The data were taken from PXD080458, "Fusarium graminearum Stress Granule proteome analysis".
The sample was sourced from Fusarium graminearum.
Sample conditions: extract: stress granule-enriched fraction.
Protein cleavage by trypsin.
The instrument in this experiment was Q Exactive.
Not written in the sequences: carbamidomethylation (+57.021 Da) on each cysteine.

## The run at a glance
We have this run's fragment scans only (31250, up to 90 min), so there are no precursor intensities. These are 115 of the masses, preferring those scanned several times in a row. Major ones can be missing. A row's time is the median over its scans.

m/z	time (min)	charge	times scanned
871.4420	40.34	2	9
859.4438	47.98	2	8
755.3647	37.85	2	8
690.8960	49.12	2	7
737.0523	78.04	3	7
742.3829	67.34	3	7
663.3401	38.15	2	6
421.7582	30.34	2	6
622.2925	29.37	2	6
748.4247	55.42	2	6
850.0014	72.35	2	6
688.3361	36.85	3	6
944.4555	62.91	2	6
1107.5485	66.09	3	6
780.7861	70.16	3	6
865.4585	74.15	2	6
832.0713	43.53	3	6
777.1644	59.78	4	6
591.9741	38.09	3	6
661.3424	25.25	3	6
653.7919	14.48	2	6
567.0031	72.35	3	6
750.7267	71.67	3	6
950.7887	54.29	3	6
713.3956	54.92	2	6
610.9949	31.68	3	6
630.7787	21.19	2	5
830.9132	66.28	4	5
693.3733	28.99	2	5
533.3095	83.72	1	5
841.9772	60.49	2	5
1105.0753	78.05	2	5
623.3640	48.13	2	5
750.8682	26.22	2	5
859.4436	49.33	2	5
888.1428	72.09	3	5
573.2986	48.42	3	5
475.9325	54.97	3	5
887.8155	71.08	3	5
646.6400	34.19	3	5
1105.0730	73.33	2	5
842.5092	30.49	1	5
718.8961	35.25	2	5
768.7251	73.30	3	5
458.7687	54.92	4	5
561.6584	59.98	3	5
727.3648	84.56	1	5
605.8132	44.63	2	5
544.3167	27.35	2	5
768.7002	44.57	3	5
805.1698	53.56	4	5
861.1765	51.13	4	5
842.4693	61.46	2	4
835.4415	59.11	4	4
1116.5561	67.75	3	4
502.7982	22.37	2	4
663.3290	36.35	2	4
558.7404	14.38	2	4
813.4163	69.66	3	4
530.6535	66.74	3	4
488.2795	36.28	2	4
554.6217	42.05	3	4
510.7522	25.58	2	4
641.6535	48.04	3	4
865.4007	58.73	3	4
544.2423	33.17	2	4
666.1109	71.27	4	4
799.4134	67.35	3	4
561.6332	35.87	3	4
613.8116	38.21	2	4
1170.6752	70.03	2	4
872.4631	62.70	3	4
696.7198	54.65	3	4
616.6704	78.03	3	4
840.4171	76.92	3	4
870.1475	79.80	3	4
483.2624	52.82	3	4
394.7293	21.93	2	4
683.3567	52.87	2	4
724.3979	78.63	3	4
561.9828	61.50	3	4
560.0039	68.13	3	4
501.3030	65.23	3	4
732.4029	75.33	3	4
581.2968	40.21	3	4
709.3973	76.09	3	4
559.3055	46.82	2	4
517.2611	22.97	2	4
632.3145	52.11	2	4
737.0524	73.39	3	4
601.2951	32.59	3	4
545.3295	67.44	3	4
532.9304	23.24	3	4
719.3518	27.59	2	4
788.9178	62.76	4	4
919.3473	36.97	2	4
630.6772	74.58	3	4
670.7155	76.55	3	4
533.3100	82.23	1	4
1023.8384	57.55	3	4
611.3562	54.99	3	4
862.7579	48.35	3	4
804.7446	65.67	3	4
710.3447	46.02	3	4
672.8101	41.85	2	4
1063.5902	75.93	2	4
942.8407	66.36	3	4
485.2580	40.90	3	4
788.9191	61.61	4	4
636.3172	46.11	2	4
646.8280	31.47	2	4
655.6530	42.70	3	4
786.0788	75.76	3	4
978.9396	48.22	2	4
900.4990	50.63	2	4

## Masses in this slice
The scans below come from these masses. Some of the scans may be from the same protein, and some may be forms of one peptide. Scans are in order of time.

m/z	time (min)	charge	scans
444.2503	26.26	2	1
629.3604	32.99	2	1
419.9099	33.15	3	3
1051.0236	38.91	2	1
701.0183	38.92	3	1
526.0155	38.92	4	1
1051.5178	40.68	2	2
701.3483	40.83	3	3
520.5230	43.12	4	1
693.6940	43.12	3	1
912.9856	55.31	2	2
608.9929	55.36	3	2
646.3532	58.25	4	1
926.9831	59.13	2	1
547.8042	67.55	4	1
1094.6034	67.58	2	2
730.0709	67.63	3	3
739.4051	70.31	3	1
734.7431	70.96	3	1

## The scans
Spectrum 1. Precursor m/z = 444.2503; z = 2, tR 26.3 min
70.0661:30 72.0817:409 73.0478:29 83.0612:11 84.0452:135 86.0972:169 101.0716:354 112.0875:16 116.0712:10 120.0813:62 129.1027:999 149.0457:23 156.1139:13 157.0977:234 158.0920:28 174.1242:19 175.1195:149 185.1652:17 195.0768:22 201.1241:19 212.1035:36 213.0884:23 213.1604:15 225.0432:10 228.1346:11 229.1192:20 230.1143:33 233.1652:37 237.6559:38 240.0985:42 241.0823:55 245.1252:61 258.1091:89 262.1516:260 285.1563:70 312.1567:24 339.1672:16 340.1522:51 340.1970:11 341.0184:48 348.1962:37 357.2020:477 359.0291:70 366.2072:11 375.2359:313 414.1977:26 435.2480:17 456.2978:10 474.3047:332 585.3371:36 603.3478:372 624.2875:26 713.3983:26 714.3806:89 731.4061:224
Top candidate: GVQEVLSR
Confidence: high
Peak labels:
mz,ion
72.0817,V immonium
84.0452,E-H2O immonium
86.0972,L/I immonium
101.0716,Q immonium
112.0875,R-NH3 immonium
129.1027,a2
157.0977,b2
158.0920,y1-NH3
175.1195,y1
185.1652,VL-CO internal
201.1241,LS internal
213.1604,VL internal
228.1346,VQ internal
229.1192,EV internal
230.1143,QE-CO internal
237.6559,y4 2+
240.0985,QE-H2O internal
245.1252,y2-NH3
258.1091,QE internal
262.1516,y2
285.1563,b3
357.2020,y6-H2O 2+
366.2072,y6 2+
375.2359,y3
414.1977,b4
435.2480,p-H2O 2+
456.2978,y4-H2O
474.3047,y4
585.3371,y5-H2O
603.3478,y5
713.3983,y6-H2O
714.3806,y6-NH3
731.4061,y6

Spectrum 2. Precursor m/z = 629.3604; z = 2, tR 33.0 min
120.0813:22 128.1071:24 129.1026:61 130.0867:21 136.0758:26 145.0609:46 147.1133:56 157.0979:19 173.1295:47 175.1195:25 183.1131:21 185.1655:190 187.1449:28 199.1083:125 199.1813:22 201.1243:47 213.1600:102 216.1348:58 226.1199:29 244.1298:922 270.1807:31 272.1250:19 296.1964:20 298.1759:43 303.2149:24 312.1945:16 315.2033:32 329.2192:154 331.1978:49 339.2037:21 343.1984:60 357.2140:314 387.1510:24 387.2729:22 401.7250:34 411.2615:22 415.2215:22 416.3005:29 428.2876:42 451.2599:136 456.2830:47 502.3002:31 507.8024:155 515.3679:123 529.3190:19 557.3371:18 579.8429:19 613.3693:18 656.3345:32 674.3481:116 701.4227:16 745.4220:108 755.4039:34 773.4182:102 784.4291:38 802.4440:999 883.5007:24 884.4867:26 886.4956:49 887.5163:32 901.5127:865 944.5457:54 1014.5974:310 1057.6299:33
Top candidate: unknown
Several fragments fit a peptide of similar m/z: VTLGSVELKPSK/2 at m/z 629.38, with y1 147.1133, b2 201.1243, y3 331.1978, y6 701.4227, y8 887.5163, y9 944.5457, y10 1057.6299

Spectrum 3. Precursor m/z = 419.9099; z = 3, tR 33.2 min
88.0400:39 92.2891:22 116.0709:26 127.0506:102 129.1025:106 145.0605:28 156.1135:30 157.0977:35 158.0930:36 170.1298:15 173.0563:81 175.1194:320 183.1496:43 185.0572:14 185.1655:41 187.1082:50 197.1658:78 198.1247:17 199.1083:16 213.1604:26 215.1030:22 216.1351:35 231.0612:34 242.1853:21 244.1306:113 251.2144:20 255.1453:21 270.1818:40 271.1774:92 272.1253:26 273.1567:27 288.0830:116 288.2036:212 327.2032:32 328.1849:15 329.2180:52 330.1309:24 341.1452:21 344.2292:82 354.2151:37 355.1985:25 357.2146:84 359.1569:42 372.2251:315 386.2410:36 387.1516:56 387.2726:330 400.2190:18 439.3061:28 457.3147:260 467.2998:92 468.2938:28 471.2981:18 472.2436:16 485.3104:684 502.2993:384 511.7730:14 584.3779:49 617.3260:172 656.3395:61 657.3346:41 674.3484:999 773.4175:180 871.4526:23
Top candidate: KSGVIVGDDVLR
Confidence: high
Peak labels:
mz,ion
88.0400,D immonium
127.0506,SG-H2O internal
129.1025,GV-CO internal
145.0605,SG internal
157.0977,GV internal
158.0930,y1-NH3
173.0563,GD internal
175.1194,y1
185.1655,VI-CO internal
187.1082,DV-CO internal
198.1247,b2-H2O
199.1083,b2-NH3
213.1604,VI internal
215.1030,DV internal
216.1351,b2
231.0612,DD internal
244.1306,SGV internal
255.1453,b3-H2O
270.1818,GVI internal
271.1774,y2-NH3
272.1253,VGD internal
273.1567,b3
288.0830,GDD internal
288.2036,y2
328.1849,DVL internal
330.1309,DDV internal
344.2292,a4
354.2151,b4-H2O
355.1985,b4-NH3
357.2146,SGVI internal
372.2251,b4
387.1516,VGDD internal
387.2726,y3
457.3147,a5
467.2998,b5-H2O
485.3104,b5
502.2993,y4
584.3779,b6
617.3260,y5
656.3395,y6-H2O
674.3484,y6
773.4175,y7
871.4526,b9

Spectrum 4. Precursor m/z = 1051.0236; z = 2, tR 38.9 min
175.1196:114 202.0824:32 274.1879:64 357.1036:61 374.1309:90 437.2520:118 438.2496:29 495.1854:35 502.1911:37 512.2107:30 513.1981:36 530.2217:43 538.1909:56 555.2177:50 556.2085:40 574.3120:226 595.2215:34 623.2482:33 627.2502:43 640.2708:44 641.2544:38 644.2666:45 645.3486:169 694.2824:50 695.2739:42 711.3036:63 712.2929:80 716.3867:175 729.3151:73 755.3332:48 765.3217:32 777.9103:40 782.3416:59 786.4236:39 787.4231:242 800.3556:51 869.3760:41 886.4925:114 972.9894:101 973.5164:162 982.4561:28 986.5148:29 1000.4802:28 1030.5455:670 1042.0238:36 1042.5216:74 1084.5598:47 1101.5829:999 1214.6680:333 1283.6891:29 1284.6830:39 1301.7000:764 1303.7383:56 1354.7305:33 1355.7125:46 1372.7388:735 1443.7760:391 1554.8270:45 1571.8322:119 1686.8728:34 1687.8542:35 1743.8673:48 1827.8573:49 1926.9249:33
Top candidate: GVSNGDQAASIAGSVAAAHYVR
Confidence: high
Peak labels:
mz,ion
175.1196,y1
202.0824,SN internal
274.1879,y2
374.1309,SNGD internal
437.2520,y3
512.2107,b6-H2O
513.1981,b6-NH3
530.2217,b6
574.3120,y4
640.2708,b7-H2O
641.2544,b7-NH3
645.3486,y5
711.3036,b8-H2O
712.2929,b8-NH3
716.3867,y6
729.3151,b8
777.9103,y16-NH3 2+
782.3416,b9-H2O
786.4236,y16 2+
787.4231,y7
800.3556,b9
869.3760,b10-H2O
886.4925,y8
972.9894,y20 2+
973.5164,y9
982.4561,b11-H2O
1000.4802,b11
1030.5455,y10
1042.0238,p-H2O 2+
1042.5216,p-NH3 2+
1084.5598,y11-NH3
1101.5829,y11
1214.6680,y12
1283.6891,y13-H2O
1284.6830,y13-NH3
1301.7000,y13
1354.7305,y14-H2O
1355.7125,y14-NH3
1372.7388,y14
1443.7760,y15
1571.8322,y16
1686.8728,y17
1743.8673,y18
1827.8573,b20
1926.9249,b21

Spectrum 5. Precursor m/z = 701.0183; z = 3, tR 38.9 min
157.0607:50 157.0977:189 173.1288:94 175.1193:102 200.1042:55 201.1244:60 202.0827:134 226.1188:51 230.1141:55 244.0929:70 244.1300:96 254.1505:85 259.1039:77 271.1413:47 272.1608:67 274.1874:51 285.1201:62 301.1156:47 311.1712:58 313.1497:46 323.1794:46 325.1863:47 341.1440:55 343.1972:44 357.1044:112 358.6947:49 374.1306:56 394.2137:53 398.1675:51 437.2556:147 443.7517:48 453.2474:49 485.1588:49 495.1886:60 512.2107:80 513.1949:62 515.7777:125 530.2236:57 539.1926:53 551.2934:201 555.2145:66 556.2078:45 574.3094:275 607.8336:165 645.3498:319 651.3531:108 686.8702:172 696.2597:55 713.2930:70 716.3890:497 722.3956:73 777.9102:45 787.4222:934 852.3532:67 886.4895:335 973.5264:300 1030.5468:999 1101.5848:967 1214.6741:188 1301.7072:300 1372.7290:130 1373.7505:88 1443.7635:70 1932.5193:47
The same neutral mass as scan 4, in a different charge state and at about the same time. The peaks in common include scan 4's y8, y9, y10, y11, y12, y13, y14 and y15.
Top candidate: GVSNGDQAASIAGSVAAAHYVR
Confidence: high
Peak labels:
mz,ion
157.0977,b2
173.1288,SI-CO internal
175.1193,y1
200.1042,QA internal
201.1244,SI internal
202.0827,SN internal
226.1188,b3-H2O
230.1141,AAS internal
244.0929,DQ internal
244.1300,b3
254.1505,ASI-H2O internal
259.1039,SNG internal
271.1413,QAA internal
272.1608,ASI internal
274.1874,y2
301.1156,GDQ internal
323.1794,y5 2+
341.1440,b4-NH3
343.1972,AASI internal
358.6947,y6 2+
374.1306,SNGD internal
394.2137,y7 2+
398.1675,b5-NH3
437.2556,y3
443.7517,y8 2+
512.2107,b6-H2O
513.1949,b6-NH3
515.7777,y10 2+
530.2236,b6
551.2934,y11 2+
574.3094,y4
607.8336,y12 2+
645.3498,y5
651.3531,y13 2+
686.8702,y14 2+
716.3890,y6
722.3956,y15 2+
777.9102,y16-NH3 2+
787.4222,y7
886.4895,y8
973.5264,y9
1030.5468,y10
1101.5848,y11
1214.6741,y12
1301.7072,y13
1372.7290,y14
1443.7635,y15

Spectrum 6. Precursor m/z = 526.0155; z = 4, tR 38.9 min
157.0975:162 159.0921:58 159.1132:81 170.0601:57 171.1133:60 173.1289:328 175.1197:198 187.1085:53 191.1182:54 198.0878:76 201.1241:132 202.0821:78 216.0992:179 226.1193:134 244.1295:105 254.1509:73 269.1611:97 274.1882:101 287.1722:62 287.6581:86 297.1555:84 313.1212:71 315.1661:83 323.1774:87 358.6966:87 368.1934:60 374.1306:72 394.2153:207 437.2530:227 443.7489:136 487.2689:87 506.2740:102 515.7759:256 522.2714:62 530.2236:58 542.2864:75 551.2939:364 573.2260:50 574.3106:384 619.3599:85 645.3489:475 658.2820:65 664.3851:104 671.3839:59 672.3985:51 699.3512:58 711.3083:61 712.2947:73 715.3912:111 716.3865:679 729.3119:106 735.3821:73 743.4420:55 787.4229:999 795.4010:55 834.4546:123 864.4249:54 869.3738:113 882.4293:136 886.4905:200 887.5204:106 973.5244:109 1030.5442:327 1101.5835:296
Same neutral mass as scan 5, in a different charge state and at about the same time. Shared peaks include that scan's y7 2+, y8, y8 2+, y9, y10, y10 2+, y11 and y11 2+.
Top candidate: GVSNGDQAASIAGSVAAAHYVR
Confidence: high
Peak labels:
mz,ion
157.0975,b2
159.1132,VS-CO internal
171.1133,VA internal
173.1289,SI-CO internal
175.1197,y1
187.1085,VS internal
198.0878,AGS-H2O internal
201.1241,SI internal
202.0821,SN internal
216.0992,AGS internal
226.1193,b3-H2O
244.1295,b3
274.1882,y2
287.6581,y4 2+
315.1661,AGSV internal
323.1774,y5 2+
358.6966,y6 2+
374.1306,SNGD internal
394.2153,y7 2+
437.2530,y3
443.7489,y8 2+
487.2689,y9 2+
515.7759,y10 2+
530.2236,b6
542.2864,y11-H2O 2+
551.2939,y11 2+
574.3106,y4
645.3489,y5
658.2820,b7
711.3083,b8-H2O
712.2947,b8-NH3
716.3865,y6
729.3119,b8
787.4229,y7
869.3738,b10-H2O
886.4905,y8
973.5244,y9
1030.5442,y10
1101.5835,y11

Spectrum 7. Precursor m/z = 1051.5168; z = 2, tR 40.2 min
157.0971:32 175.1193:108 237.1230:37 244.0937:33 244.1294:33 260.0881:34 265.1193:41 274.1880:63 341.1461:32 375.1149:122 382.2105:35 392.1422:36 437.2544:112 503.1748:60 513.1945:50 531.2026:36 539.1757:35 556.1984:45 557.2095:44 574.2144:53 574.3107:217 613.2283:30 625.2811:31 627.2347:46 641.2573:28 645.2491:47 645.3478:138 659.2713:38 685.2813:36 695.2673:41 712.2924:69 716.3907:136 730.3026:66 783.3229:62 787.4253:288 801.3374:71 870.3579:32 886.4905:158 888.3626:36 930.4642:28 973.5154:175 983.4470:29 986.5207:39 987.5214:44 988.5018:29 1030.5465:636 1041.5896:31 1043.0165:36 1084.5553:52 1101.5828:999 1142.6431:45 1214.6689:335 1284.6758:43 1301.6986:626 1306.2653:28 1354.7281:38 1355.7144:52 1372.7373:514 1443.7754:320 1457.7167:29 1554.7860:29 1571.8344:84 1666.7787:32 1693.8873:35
Relative to scan 5, the neutral mass is about 0.99 Da heavier. Shared peaks include scan 5's y8, y9, y10, y11, y12, y13, y14 and y15. Moved by the same mass: that scan's b6 to 531.2026.
Top candidate: GVSN(+0.98)GDQAASIAGSVAAAHYVR
Confidence: fairly high
Peak labels:
mz,ion
157.0971,b2
175.1193,y1
244.0937,DQ internal
244.1294,b3
260.0881,SN(+0.98)G internal
274.1880,y2
341.1461,b4-H2O
375.1149,SN(+0.98)GD internal
437.2544,y3
513.1945,b6-H2O
531.2026,b6
574.3107,y4
641.2573,b7-H2O
645.3478,y5
659.2713,b7
712.2924,b8-H2O
716.3907,y6
730.3026,b8
783.3229,b9-H2O
787.4253,y7
801.3374,b9
870.3579,b10-H2O
886.4905,y8
973.5154,y9
983.4470,b11-H2O
1030.5465,y10
1084.5553,y11-NH3
1101.5828,y11
1214.6689,y12
1284.6758,y13-NH3
1301.6986,y13
1354.7281,y14-H2O
1355.7144,y14-NH3
1372.7373,y14
1443.7754,y15
1571.8344,y16

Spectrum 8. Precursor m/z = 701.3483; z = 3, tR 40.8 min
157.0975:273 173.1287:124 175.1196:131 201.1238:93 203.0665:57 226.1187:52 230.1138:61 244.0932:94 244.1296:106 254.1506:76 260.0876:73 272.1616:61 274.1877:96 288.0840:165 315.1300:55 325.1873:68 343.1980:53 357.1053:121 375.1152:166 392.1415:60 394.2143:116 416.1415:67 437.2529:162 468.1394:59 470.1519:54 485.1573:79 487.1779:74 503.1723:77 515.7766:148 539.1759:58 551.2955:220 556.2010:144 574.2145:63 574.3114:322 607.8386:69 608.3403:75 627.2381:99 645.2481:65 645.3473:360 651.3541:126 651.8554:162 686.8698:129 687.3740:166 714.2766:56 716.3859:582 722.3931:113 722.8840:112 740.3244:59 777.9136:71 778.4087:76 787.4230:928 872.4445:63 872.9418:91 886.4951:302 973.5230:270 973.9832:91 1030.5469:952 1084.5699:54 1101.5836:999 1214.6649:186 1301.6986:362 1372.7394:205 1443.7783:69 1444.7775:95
Same neutral mass as scan 7, at another charge. Recurring here: scan 7's y8, y9, y10, y11, y12, y13, y14 and y15.
Top candidate: GVSN(+0.98)GDQAASIAGSVAAAHYVR
Confidence: high
Peak labels:
mz,ion
157.0975,b2
173.1287,SI-CO internal
175.1196,y1
201.1238,SI internal
203.0665,SN(+0.98) internal
226.1187,b3-H2O
230.1138,AAS internal
244.0932,DQ internal
244.1296,b3
254.1506,ASI-H2O internal
260.0876,SN(+0.98)G internal
272.1616,ASI internal
274.1877,y2
288.0840,N(+0.98)GD internal
315.1300,DQA internal
343.1980,AASI internal
375.1152,SN(+0.98)GD internal
394.2143,y7 2+
416.1415,N(+0.98)GDQ internal
437.2529,y3
515.7766,y10 2+
551.2955,y11 2+
574.3114,y4
607.8386,y12 2+
608.3403,y12 2+ M+1
645.3473,y5
651.3541,y13 2+
651.8554,y13 2+ M+1
686.8698,y14 2+
687.3740,y14 2+ M+1
716.3859,y6
722.3931,y15 2+
777.9136,y16-NH3 2+
778.4087,y16-NH3 2+ M+1
787.4230,y7
872.4445,y18 2+
872.9418,y18 2+ M+1
886.4951,y8
973.5230,y9
1030.5469,y10
1101.5836,y11
1214.6649,y12
1301.6986,y13
1372.7394,y14
1443.7783,y15
1444.7775,y15 M+1

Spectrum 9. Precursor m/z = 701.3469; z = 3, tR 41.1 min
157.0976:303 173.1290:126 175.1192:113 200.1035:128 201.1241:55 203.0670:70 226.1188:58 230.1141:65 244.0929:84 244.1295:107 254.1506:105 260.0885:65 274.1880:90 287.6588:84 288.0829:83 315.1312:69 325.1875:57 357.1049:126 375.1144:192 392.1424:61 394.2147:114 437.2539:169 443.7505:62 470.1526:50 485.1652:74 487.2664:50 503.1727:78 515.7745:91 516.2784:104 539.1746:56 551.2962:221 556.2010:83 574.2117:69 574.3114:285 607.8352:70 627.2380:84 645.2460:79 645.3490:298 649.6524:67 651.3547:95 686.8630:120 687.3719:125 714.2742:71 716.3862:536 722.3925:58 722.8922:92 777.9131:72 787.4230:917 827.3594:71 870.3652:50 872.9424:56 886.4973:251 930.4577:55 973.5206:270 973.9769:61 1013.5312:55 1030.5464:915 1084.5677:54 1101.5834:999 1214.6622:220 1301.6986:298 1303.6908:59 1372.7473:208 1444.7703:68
The same neutral mass as scan 7, in a different charge state. The peaks in common include that scan's y7, y8, y9, y10, y11, y12, y13 and y14.
Top candidate: GVSN(+0.98)GDQAASIAGSVAAAHYVR
Confidence: medium
Also possible: GVSNGDQ(+0.98)AASIAGSVAAAHYVR, very low
Peak labels under the best match:
mz,ion
157.0976,b2
173.1290,SI-CO internal
175.1192,y1
200.1035,QA internal
201.1241,SI internal
203.0670,SN(+0.98) internal
226.1188,b3-H2O
230.1141,AAS internal
244.0929,DQ internal
244.1295,b3
260.0885,SN(+0.98)G internal
274.1880,y2
287.6588,y4 2+
288.0829,N(+0.98)GD internal
315.1312,DQA internal
375.1144,SN(+0.98)GD internal
394.2147,y7 2+
437.2539,y3
443.7505,y8 2+
487.2664,y9 2+
515.7745,y10 2+
516.2784,y10 2+ M+1
551.2962,y11 2+
574.3114,y4
607.8352,y12 2+
645.3490,y5
651.3547,y13 2+
716.3862,y6
722.3925,y15 2+
722.8922,y15 2+ M+1
777.9131,y16-NH3 2+
787.4230,y7
870.3652,b10-H2O
886.4973,y8
973.5206,y9
1030.5464,y10
1084.5677,y11-NH3
1101.5834,y11
1214.6622,y12
1301.6986,y13
1372.7473,y14

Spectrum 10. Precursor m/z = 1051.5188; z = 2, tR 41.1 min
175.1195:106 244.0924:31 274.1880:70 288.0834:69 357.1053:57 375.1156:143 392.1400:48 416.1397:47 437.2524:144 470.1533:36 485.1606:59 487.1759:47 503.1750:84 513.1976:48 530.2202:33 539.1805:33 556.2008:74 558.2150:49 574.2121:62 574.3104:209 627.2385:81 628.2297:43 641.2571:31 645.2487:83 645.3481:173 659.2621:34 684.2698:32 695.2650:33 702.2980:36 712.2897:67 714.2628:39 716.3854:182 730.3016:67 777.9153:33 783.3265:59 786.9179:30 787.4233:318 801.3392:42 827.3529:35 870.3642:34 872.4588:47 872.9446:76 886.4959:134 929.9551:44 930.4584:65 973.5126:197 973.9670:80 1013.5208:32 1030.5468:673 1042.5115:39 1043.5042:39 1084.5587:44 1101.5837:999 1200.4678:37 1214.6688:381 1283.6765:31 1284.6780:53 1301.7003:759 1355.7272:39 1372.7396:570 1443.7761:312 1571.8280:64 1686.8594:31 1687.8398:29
Same neutral mass as scan 8, at another charge and at about the same time. The peaks in common include that scan's y7, y8, y10, y11, y12, y13, y14 and y15.
Top candidate: GVSN(+0.98)GDQAASIAGSVAAAHYVR
Confidence: medium
Also possible: GVSNGDQ(+0.98)AASIAGSVAAAHYVR, very low
Positional isomers that this scan does not fully resolve.
Peak labels under the best match:
mz,ion
175.1195,y1
244.0924,DQ internal
274.1880,y2
288.0834,N(+0.98)GD internal
375.1156,SN(+0.98)GD internal
416.1397,N(+0.98)GDQ internal
437.2524,y3
513.1976,b6-H2O
574.3104,y4
641.2571,b7-H2O
645.3481,y5
659.2621,b7
712.2897,b8-H2O
716.3854,y6
730.3016,b8
783.3265,b9-H2O
787.4233,y7
801.3392,b9
870.3642,b10-H2O
886.4959,y8
929.9551,y19 2+
930.4584,y19 2+ M+1
1013.5208,y10-NH3
1030.5468,y10
1042.5115,p-H2O 2+
1084.5587,y11-NH3
1101.5837,y11
1214.6688,y12
1284.6780,y13-NH3
1301.7003,y13
1372.7396,y14
1443.7761,y15
1571.8280,y16
1686.8594,y17

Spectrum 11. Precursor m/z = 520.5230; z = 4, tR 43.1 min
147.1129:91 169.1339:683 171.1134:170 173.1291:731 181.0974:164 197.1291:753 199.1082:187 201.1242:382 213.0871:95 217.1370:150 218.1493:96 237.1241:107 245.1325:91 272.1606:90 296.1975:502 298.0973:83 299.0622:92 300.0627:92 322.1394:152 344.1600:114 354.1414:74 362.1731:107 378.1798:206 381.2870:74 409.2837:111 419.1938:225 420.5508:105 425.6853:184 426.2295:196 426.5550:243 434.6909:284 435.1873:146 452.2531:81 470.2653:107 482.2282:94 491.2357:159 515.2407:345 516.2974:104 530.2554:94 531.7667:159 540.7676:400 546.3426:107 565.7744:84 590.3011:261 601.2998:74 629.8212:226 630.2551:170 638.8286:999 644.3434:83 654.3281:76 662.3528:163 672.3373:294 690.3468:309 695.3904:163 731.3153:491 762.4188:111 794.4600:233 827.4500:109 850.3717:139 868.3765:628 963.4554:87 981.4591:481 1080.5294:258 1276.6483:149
Top candidate: SLAPTYGIPVVLHTDHCAK
Confidence: high
Peak labels:
mz,ion
147.1129,y1
169.1339,PV-CO internal
171.1134,GI internal
173.1291,a2
181.0974,PT-H2O internal
197.1291,PV internal
199.1082,PT internal
201.1242,b2
218.1493,y2
272.1606,b3
296.1975,PVV internal
298.0973,HC internal
322.1394,TYG internal
344.1600,PTY-H2O internal
354.1414,HTD internal
362.1731,PTY internal
378.1798,y3
409.2837,IPVV internal
419.1938,PTYG internal
425.6853,y7-H2O 2+
434.6909,y7 2+
452.2531,b5-H2O
470.2653,b5
482.2282,y8-H2O 2+
491.2357,y8 2+
515.2407,y4
531.7667,y9-H2O 2+
540.7676,y9 2+
546.3426,PVVLH internal
590.3011,y10 2+
629.8212,y11-H2O 2+
638.8286,y11 2+
662.3528,a7
672.3373,b7-H2O
690.3468,b7
731.3153,y6
850.3717,y7-H2O
868.3765,y7
963.4554,y8-H2O
981.4591,y8
1080.5294,y9
1276.6483,y11

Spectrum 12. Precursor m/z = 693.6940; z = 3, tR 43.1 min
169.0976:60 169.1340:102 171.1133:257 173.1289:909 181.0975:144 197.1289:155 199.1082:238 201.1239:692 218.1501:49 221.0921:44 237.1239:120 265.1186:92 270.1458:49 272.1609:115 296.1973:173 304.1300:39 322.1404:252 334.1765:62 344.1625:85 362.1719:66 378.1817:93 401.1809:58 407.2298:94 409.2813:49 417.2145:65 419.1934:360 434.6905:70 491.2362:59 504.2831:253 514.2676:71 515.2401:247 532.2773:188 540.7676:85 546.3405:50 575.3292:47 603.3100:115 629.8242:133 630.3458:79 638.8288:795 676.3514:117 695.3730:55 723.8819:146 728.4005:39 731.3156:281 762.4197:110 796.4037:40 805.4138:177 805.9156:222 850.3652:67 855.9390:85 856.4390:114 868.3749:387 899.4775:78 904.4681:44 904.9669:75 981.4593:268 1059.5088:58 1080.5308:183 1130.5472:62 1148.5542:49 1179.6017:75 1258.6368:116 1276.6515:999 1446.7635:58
The same neutral mass as scan 11, in a different charge state and at about the same time. Recurring here: that scan's y7, y7 2+, y8, y8 2+, y9, y9 2+, y11 and y11 2+.
Top candidate: SLAPTYGIPVVLHTDHCAK
Confidence: high
Peak labels:
mz,ion
169.0976,AP internal
169.1340,PV-CO internal
171.1133,GI internal
173.1289,a2
181.0975,PT-H2O internal
197.1289,PV internal
199.1082,PT internal
201.1239,b2
218.1501,y2
221.0921,YG internal
237.1239,TY-CO internal
265.1186,TY internal
270.1458,APT internal
272.1609,b3
296.1973,PVV internal
304.1300,TYG-H2O internal
322.1404,TYG internal
334.1765,YGI internal
344.1625,PTY-H2O internal
362.1719,PTY internal
378.1817,y3
409.2813,IPVV internal
419.1934,PTYG internal
434.6905,y7 2+
491.2362,y8 2+
515.2401,y4
532.2773,PTYGI internal
540.7676,y9 2+
546.3405,PVVLH internal
603.3100,y16 3+
629.8242,y11-H2O 2+
638.8288,y11 2+
695.3730,y12 2+
723.8819,y13 2+
731.3156,y6
796.4037,y14-H2O 2+
805.4138,y14 2+
805.9156,y14 2+ M+1
850.3652,y7-H2O
855.9390,y15 2+
856.4390,y15 2+ M+1
868.3749,y7
904.4681,y16 2+
904.9669,y16 2+ M+1
981.4593,y8
1080.5308,y9
1179.6017,y10
1258.6368,y11-H2O
1276.6515,y11
1446.7635,y13

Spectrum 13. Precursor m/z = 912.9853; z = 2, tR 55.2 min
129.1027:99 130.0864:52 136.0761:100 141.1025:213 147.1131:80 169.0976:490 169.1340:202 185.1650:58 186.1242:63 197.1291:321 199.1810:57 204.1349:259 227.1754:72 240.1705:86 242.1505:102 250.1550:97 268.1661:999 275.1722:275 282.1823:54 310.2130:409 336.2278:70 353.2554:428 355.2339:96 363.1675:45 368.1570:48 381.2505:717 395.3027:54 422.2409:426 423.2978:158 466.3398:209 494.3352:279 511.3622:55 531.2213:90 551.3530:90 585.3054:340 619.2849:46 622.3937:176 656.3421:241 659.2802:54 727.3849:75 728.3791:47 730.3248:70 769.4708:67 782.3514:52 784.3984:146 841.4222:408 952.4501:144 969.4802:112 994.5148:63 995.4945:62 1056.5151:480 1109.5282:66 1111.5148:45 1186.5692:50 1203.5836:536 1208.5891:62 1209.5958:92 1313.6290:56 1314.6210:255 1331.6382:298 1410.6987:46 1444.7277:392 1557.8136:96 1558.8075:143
Top candidate: APVILQFSQGGAAYFAGK
Confidence: high
Peak labels:
mz,ion
129.1027,y1-H2O
130.0864,y1-NH3
136.0761,Y immonium
141.1025,a2
147.1131,y1
169.0976,b2
169.1340,PV-CO internal
186.1242,y2-H2O
197.1291,PV internal
199.1810,IL-CO internal
204.1349,y2
227.1754,IL internal
240.1705,a3
242.1505,LQ internal
250.1550,b3-H2O
268.1661,b3
275.1722,y3
310.2130,PVI internal
353.2554,a4
355.2339,ILQ internal
363.1675,QFS internal
381.2505,b4
422.2409,y4
423.2978,PVIL internal
466.3398,a5
494.3352,b5
551.3530,PVILQ internal
585.3054,y5
622.3937,b6
656.3421,y6
727.3849,y7
784.3984,y8
841.4222,y9
952.4501,y10-NH3
969.4802,y10
1056.5151,y11
1203.5836,y12
1313.6290,y13-H2O
1314.6210,y13-NH3
1331.6382,y13
1444.7277,y14
1557.8136,y15
1558.8075,y15 M+1

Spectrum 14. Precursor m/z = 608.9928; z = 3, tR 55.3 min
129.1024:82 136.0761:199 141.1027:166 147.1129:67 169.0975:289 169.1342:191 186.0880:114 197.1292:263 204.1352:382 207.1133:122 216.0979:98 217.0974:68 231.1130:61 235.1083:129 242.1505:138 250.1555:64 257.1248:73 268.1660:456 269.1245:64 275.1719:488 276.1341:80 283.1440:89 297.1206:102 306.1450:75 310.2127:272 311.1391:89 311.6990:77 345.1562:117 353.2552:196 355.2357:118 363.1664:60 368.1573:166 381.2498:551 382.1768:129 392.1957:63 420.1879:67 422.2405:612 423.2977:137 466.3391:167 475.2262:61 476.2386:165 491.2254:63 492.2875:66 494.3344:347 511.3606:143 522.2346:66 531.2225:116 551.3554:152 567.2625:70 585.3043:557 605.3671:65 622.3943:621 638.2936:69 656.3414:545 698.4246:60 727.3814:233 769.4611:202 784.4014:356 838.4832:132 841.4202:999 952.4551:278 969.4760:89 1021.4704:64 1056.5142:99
Same neutral mass as scan 13, in a different charge state and at about the same time. The peaks in common include scan 13's y4, y5, y6, y7, y8, y9, y10 and y11.
Top candidate: APVILQFSQGGAAYFAGK
Confidence: high
Peak labels:
mz,ion
129.1024,y1-H2O
136.0761,Y immonium
141.1027,a2
147.1129,y1
169.0975,b2
169.1342,PV-CO internal
186.0880,QG internal
197.1292,PV internal
204.1352,y2
207.1133,FS-CO internal
216.0979,SQ internal
217.0974,FS-H2O internal
235.1083,FS internal
242.1505,LQ internal
250.1555,b3-H2O
257.1248,GGAA internal
268.1660,b3
275.1719,y3
276.1341,QF internal
283.1440,YF-CO internal
306.1450,AAY internal
310.2127,PVI internal
311.1391,YF internal
345.1562,QFS-H2O internal
353.2552,a4
355.2357,ILQ internal
363.1664,QFS internal
381.2498,b4
382.1768,AYF internal
420.1879,FSQG internal
422.2405,y4
423.2977,PVIL internal
466.3391,a5
491.2254,QFSQ internal
494.3344,b5
551.3554,PVILQ internal
585.3043,y5
605.3671,b6-NH3
622.3943,b6
656.3414,y6
698.4246,PVILQF internal
727.3814,y7
769.4611,b7
784.4014,y8
838.4832,b8-H2O
841.4202,y9
952.4551,y10-NH3
969.4760,y10
1056.5142,y11

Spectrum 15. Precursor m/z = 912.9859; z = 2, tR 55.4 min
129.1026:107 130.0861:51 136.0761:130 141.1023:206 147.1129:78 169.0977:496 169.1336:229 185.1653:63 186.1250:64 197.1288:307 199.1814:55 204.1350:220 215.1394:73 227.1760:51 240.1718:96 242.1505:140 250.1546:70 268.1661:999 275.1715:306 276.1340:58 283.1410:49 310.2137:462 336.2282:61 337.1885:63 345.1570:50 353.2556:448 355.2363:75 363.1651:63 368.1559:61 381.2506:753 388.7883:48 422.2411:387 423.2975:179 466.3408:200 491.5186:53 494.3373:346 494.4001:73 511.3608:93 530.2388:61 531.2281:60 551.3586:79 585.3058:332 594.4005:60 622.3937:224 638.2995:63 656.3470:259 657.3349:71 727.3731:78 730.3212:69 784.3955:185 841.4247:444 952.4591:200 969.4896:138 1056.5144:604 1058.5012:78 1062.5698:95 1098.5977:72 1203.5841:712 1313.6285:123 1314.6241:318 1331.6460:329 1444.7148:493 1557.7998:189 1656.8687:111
The same neutral mass as scan 14, in a different charge state and at about the same time. Shared peaks include scan 14's y4, y5, y6, y7, y8, y9, y10 and y11.
Top candidate: APVILQFSQGGAAYFAGK
Confidence: high
Peak labels:
mz,ion
129.1026,y1-H2O
130.0861,y1-NH3
136.0761,Y immonium
141.1023,a2
147.1129,y1
169.0977,b2
169.1336,PV-CO internal
186.1250,y2-H2O
197.1288,PV internal
199.1814,IL-CO internal
204.1350,y2
227.1760,IL internal
240.1718,a3
242.1505,LQ internal
250.1546,b3-H2O
268.1661,b3
275.1715,y3
276.1340,QF internal
310.2137,PVI internal
345.1570,QFS-H2O internal
353.2556,a4
355.2363,ILQ internal
363.1651,QFS internal
381.2506,b4
422.2411,y4
423.2975,PVIL internal
466.3408,a5
494.3373,b5
551.3586,PVILQ internal
585.3058,y5
594.4005,a6
622.3937,b6
656.3470,y6
727.3731,y7
784.3955,y8
841.4247,y9
952.4591,y10-NH3
969.4896,y10
1056.5144,y11
1098.5977,b11
1203.5841,y12
1313.6285,y13-H2O
1314.6241,y13-NH3
1331.6460,y13
1444.7148,y14
1557.7998,y15
1656.8687,y16

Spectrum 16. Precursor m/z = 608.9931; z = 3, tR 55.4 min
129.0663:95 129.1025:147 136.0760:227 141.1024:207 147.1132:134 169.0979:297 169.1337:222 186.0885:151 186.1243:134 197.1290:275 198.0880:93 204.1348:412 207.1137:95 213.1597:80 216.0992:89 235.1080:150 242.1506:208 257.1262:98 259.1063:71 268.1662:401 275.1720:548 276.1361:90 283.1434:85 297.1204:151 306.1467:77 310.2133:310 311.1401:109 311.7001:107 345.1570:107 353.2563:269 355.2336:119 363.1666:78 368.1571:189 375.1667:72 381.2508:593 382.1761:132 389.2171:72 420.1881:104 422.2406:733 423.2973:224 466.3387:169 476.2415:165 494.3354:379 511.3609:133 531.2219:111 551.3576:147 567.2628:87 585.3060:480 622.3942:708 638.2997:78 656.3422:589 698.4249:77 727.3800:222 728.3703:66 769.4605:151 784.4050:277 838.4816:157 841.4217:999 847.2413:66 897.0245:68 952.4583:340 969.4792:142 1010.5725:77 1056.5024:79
Same neutral mass as scan 15, in a different charge state and at about the same time. The peaks in common include scan 15's y3, y4, y5, y6, y7, y8, y9 and y10.
Top candidate: APVILQFSQGGAAYFAGK
Confidence: high
Peak labels:
mz,ion
129.0663,GA internal
129.1025,y1-H2O
136.0760,Y immonium
141.1024,a2
147.1132,y1
169.0979,b2
169.1337,PV-CO internal
186.0885,QG internal
186.1243,y2-H2O
197.1290,PV internal
198.0880,SQ-H2O internal
204.1348,y2
207.1137,FS-CO internal
213.1597,VI internal
216.0992,SQ internal
235.1080,FS internal
242.1506,LQ internal
257.1262,GGAA internal
268.1662,b3
275.1720,y3
276.1361,QF internal
283.1434,YF-CO internal
306.1467,AAY internal
310.2133,PVI internal
311.1401,YF internal
345.1570,QFS-H2O internal
353.2563,a4
355.2336,ILQ internal
363.1666,QFS internal
381.2508,b4
382.1761,AYF internal
389.2171,LQF internal
420.1881,FSQG internal
422.2406,y4
423.2973,PVIL internal
466.3387,a5
494.3354,b5
551.3576,PVILQ internal
585.3060,y5
622.3942,b6
656.3422,y6
698.4249,PVILQF internal
727.3800,y7
769.4605,b7
784.4050,y8
838.4816,b8-H2O
841.4217,y9
952.4583,y10-NH3
969.4792,y10

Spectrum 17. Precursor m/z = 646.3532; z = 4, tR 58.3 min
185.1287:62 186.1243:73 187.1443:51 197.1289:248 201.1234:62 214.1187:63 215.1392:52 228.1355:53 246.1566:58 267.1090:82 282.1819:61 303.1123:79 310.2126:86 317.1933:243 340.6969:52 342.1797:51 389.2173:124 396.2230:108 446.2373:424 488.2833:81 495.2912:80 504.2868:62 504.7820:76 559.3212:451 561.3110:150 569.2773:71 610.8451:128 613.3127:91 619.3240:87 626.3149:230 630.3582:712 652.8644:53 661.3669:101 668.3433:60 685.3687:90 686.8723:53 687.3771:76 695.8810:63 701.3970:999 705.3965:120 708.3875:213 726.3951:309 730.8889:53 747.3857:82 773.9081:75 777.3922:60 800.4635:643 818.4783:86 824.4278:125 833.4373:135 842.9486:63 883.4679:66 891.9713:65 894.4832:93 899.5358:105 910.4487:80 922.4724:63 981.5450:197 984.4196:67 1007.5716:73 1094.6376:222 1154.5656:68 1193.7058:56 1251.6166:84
Top candidate: EHKFAIPAINVTSSSTVVAALEAAR
Confidence: high
Peak labels:
mz,ion
185.1287,AI internal
186.1243,NV-CO internal
201.1234,VT internal
214.1187,NV internal
228.1355,IN internal
246.1566,y2
267.1090,b2
282.1819,AIP internal
317.1933,y3
396.2230,PAIN internal
446.2373,y4
495.2912,PAINV internal
504.2868,b9 2+
559.3212,y5
561.3110,b10 2+
610.8451,b11 2+
613.3127,b5
630.3582,y6
661.3669,b12 2+
695.8810,b13-H2O 2+
701.3970,y7
708.3875,b6-H2O
726.3951,b6
800.4635,y8
833.4373,b16-H2O 2+
883.4679,b17-NH3 2+
891.9713,b17 2+
894.4832,b8
899.5358,y9
1007.5716,b9

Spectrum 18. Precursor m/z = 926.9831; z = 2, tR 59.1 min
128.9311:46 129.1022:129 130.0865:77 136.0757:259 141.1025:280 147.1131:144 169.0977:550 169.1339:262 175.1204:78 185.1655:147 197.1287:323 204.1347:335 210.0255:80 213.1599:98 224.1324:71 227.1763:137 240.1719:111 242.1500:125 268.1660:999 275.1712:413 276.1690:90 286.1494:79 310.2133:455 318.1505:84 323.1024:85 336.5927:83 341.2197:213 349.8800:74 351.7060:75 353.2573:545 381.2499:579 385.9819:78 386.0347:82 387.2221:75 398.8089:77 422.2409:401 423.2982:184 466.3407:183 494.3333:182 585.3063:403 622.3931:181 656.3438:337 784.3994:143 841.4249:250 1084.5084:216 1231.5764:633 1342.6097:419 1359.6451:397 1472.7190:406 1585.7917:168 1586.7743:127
Compared with scan 16, the neutral mass is about 27.99 Da heavier. The peaks in common include scan 16's y1, y2, y3, y4, y5, y6, y8 and y9.
Top candidate: APVILQFS(+27.99)QGGAAYFAGK
Confidence: fairly high
Peak labels:
mz,ion
129.1022,y1-H2O
130.0865,y1-NH3
136.0757,Y immonium
141.1025,a2
147.1131,y1
169.0977,b2
169.1339,PV-CO internal
185.1655,VI-CO internal
197.1287,PV internal
204.1347,y2
213.1599,VI internal
227.1763,IL internal
240.1719,a3
242.1500,LQ internal
268.1660,b3
275.1712,y3
310.2133,PVI internal
353.2573,a4
381.2499,b4
422.2409,y4
423.2982,PVIL internal
466.3407,a5
494.3333,b5
585.3063,y5
622.3931,b6
656.3438,y6
784.3994,y8
841.4249,y9
1084.5084,y11
1231.5764,y12
1342.6097,y13-NH3
1359.6451,y13
1472.7190,y14
1585.7917,y15

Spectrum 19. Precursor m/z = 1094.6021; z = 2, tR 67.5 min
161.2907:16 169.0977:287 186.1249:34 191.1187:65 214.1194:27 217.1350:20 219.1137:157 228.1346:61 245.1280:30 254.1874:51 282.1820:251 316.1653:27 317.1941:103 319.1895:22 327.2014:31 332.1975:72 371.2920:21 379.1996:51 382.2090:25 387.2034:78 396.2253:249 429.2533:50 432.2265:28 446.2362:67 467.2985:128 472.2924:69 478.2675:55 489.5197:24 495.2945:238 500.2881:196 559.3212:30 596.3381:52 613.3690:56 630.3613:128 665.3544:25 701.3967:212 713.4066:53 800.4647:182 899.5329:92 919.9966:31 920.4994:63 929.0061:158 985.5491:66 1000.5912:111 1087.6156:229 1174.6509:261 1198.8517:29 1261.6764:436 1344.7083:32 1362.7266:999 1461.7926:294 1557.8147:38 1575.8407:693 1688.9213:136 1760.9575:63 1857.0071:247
Against scan 17, the neutral mass is about 394.19 Da lighter. Shared peaks include that scan's y3, y4, y5, y6, y7, y8 and y9. Shifted by that mass: that scan's b5 to 219.1137 (b2 here), b6 to 332.1975 (b3 here), b8 to 500.2881 (b5 here), b9 to 613.3690 (b6 here).
Top candidate: FAIPAINVTSSSTVVAALEAAR
Confidence: high
Peak labels:
mz,ion
169.0977,PA internal
186.1249,NV-CO internal
191.1187,a2
214.1194,NV internal
219.1137,b2
228.1346,IN internal
282.1820,AIP internal
317.1941,y3
327.2014,INV internal
332.1975,b3
396.2253,PAIN internal
429.2533,b4
446.2362,y4
472.2924,a5
495.2945,PAINV internal
500.2881,b5
559.3212,y5
596.3381,PAINVT internal
613.3690,b6
630.3613,y6
701.3967,y7
800.4647,y8
899.5329,y9
919.9966,y19-H2O 2+
920.4994,y19-NH3 2+
929.0061,y19 2+
985.5491,y20 2+
1000.5912,y10
1087.6156,y11
1174.6509,y12
1261.6764,y13
1344.7083,y14-H2O
1362.7266,y14
1461.7926,y15
1557.8147,y16-H2O
1575.8407,y16
1688.9213,y17
1857.0071,y19

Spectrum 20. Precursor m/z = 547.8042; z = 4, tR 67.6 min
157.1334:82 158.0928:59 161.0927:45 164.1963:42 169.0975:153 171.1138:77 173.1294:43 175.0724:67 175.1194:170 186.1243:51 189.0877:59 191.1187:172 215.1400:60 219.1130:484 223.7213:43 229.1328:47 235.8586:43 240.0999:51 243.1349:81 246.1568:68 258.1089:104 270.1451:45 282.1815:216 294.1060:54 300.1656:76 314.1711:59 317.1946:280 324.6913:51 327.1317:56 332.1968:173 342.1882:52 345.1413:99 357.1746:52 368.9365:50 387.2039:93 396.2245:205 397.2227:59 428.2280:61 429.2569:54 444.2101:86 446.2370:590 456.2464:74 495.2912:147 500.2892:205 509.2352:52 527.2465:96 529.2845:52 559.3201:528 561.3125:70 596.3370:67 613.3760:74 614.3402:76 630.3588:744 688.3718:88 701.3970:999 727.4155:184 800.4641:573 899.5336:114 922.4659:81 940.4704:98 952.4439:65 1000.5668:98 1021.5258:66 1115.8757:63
Same neutral mass as scan 19, at another charge and at about the same time. The peaks in common include that scan's b6, y3, y4, y5, y6, y7, y8 and y9.
Top candidate: FAIPAINVTSSSTVVAALEAAR
Confidence: high
Peak labels:
mz,ion
158.0928,y1-NH3
161.0927,TS-CO internal
169.0975,PA internal
171.1138,VA internal
175.0724,SS internal
175.1194,y1
189.0877,TS internal
191.1187,a2
215.1400,LE-CO internal
219.1130,b2
229.1328,y2-NH3
243.1349,LE internal
246.1568,y2
282.1815,AIP internal
300.1656,y3-NH3
314.1711,ALE internal
317.1946,y3
332.1968,b3
396.2245,PAIN internal
428.2280,y4-H2O
446.2370,y4
495.2912,PAINV internal
500.2892,b5
559.3201,y5
613.3760,b6
630.3588,y6
701.3970,y7
727.4155,b7
800.4641,y8
899.5336,y9

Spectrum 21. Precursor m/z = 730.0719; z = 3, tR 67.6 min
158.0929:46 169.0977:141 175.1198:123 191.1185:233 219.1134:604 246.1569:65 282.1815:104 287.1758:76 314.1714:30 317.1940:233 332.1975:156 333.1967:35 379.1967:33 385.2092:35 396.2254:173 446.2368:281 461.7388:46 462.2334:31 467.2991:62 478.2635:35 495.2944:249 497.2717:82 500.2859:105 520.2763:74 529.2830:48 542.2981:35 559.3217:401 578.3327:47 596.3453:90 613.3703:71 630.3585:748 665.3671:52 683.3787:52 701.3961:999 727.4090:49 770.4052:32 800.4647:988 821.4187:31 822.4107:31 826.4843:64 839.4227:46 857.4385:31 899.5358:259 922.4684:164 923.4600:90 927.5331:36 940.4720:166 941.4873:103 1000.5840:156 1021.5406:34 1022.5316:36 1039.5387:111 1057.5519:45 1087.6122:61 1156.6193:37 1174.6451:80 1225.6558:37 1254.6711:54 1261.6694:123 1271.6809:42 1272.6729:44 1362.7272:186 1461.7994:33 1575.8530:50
Same neutral mass as scan 19, in a different charge state and at about the same time. The peaks in common include that scan's y8, y9, y10, y11, y12, y13, y14 and y15.
Top candidate: FAIPAINVTSSSTVVAALEAAR
Confidence: high
Peak labels:
mz,ion
158.0929,y1-NH3
169.0977,PA internal
175.1198,y1
191.1185,a2
219.1134,b2
246.1569,y2
282.1815,AIP internal
314.1714,ALE internal
317.1940,y3
332.1975,b3
385.2092,AALE internal
396.2254,PAIN internal
446.2368,y4
495.2944,PAINV internal
500.2859,b5
542.2981,y5-NH3
559.3217,y5
596.3453,PAINVT internal
613.3703,b6
630.3585,y6
683.3787,y7-H2O
701.3961,y7
727.4090,b7
800.4647,y8
826.4843,b8
899.5358,y9
927.5331,b9
1000.5840,y10
1087.6122,y11
1174.6451,y12
1261.6694,y13
1362.7272,y14
1461.7994,y15

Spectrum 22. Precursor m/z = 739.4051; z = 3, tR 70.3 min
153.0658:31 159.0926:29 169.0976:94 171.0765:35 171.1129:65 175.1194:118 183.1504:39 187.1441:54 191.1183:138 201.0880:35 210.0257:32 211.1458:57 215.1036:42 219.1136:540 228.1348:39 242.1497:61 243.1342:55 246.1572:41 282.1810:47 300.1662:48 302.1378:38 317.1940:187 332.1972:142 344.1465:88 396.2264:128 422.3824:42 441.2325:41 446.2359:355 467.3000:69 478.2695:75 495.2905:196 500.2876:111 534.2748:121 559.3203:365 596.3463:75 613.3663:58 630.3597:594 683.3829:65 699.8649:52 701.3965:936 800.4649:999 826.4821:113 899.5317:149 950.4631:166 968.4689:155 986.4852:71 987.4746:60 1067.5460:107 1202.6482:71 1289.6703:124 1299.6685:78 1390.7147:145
Top candidate: FAIPAINVTSS(+27.99)STVVAALEAAR
Confidence: very low
Also possible: FAIPAINVTSSS(+27.99)TVVAALEAAR, very low; FAIPAINVTSSST(+27.99)VVAALEAAR, very low
Positional isomers that this scan does not fully resolve.
Peak labels under the best match:
mz,ion
169.0976,PA internal
171.1129,VA internal
175.1194,y1
183.1504,IP-CO internal
191.1183,a2
201.0880,EA internal
211.1458,IP internal
219.1136,b2
228.1348,IN internal
242.1497,VAA internal
243.1342,LE internal
246.1572,y2
282.1810,AIP internal
300.1662,y3-NH3
317.1940,y3
332.1972,b3
396.2264,PAIN internal
446.2359,y4
495.2905,PAINV internal
500.2876,b5
559.3203,y5
613.3663,b6
630.3597,y6
683.3829,y7-H2O
701.3965,y7
800.4649,y8
826.4821,b8
899.5317,y9
1202.6482,y12
1289.6703,y13
1299.6685,b13-H2O
1390.7147,y14

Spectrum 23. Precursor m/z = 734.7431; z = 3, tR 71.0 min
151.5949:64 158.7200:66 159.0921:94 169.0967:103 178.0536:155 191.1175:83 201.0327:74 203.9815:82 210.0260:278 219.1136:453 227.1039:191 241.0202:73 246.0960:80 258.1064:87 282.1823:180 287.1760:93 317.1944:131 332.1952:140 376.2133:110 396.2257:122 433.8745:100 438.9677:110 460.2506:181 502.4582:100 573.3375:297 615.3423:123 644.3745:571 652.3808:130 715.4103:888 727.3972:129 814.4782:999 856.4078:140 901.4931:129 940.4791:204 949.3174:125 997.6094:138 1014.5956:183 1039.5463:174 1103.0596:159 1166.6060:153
Top candidate: FAIPAINVTSSSTVVAALE(+14.02)AAR
Confidence: low
Peak labels:
mz,ion
169.0967,PA internal
191.1175,a2
219.1136,b2
282.1823,AIP internal
287.1760,y5 2+
317.1944,y3
332.1952,b3
396.2257,PAIN internal
460.2506,y4
573.3375,y5
644.3745,y6
715.4103,y7
814.4782,y8
1014.5956,y10

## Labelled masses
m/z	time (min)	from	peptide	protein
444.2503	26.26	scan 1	GVQEVLSR	Fructose-bisphosphate aldolase (A0A2H3FZY5)
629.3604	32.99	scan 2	unlabelled	-
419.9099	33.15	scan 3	KSGVIVGDDVLR	Fructose-bisphosphate aldolase (A0A2H3FZY5)
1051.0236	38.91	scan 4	GVSNGDQAASIAGSVAAAHYVR	Fructose-bisphosphate aldolase (A0A2H3FZY5)
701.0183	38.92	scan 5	GVSNGDQAASIAGSVAAAHYVR	Fructose-bisphosphate aldolase (A0A2H3FZY5)
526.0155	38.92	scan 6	GVSNGDQAASIAGSVAAAHYVR	Fructose-bisphosphate aldolase (A0A2H3FZY5)
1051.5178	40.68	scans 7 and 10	GVSN(+0.98)GDQAASIAGSVAAAHYVR	Fructose-bisphosphate aldolase (A0A2H3FZY5)
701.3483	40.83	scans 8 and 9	GVSN(+0.98)GDQAASIAGSVAAAHYVR	Fructose-bisphosphate aldolase (A0A2H3FZY5)
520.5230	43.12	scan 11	SLAPTYGIPVVLHTDHCAK	Fructose-bisphosphate aldolase (A0A2H3FZY5)
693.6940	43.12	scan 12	SLAPTYGIPVVLHTDHCAK	Fructose-bisphosphate aldolase (A0A2H3FZY5)
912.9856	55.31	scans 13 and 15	APVILQFSQGGAAYFAGK	Fructose-bisphosphate aldolase (A0A2H3FZY5)
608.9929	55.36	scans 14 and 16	APVILQFSQGGAAYFAGK	Fructose-bisphosphate aldolase (A0A2H3FZY5)
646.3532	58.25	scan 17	EHKFAIPAINVTSSSTVVAALEAAR	Fructose-bisphosphate aldolase (A0A2H3FZY5)
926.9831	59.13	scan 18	APVILQFS(+27.99)QGGAAYFAGK	Fructose-bisphosphate aldolase (A0A2H3FZY5)
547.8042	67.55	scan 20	FAIPAINVTSSSTVVAALEAAR	Fructose-bisphosphate aldolase (A0A2H3FZY5)
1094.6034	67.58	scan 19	FAIPAINVTSSSTVVAALEAAR	Fructose-bisphosphate aldolase (A0A2H3FZY5)
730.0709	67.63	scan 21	FAIPAINVTSSSTVVAALEAAR	Fructose-bisphosphate aldolase (A0A2H3FZY5)
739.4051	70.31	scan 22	FAIPAINVTSS(+27.99)STVVAALEAAR (site uncertain)	Fructose-bisphosphate aldolase (A0A2H3FZY5)
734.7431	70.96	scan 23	FAIPAINVTSSSTVVAALE(+14.02)AAR (only a guess)	Fructose-bisphosphate aldolase (A0A2H3FZY5), if the peptide is right

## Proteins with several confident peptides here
- Scans 1, 3, 4, 5, 6, 7, 8, 9, 10, 11, 12, 13, 14, 15, 16, 17, 18, 19, 20, 21 and 22: 7 peptides of Fructose-bisphosphate aldolase (FUG_LOCUS55383, A0A2H3FZY5, Gibberella zeae). These scans cover residues 2-21, 28-52 and 56-114 of its 360 residues. Scan 23 may belong here too.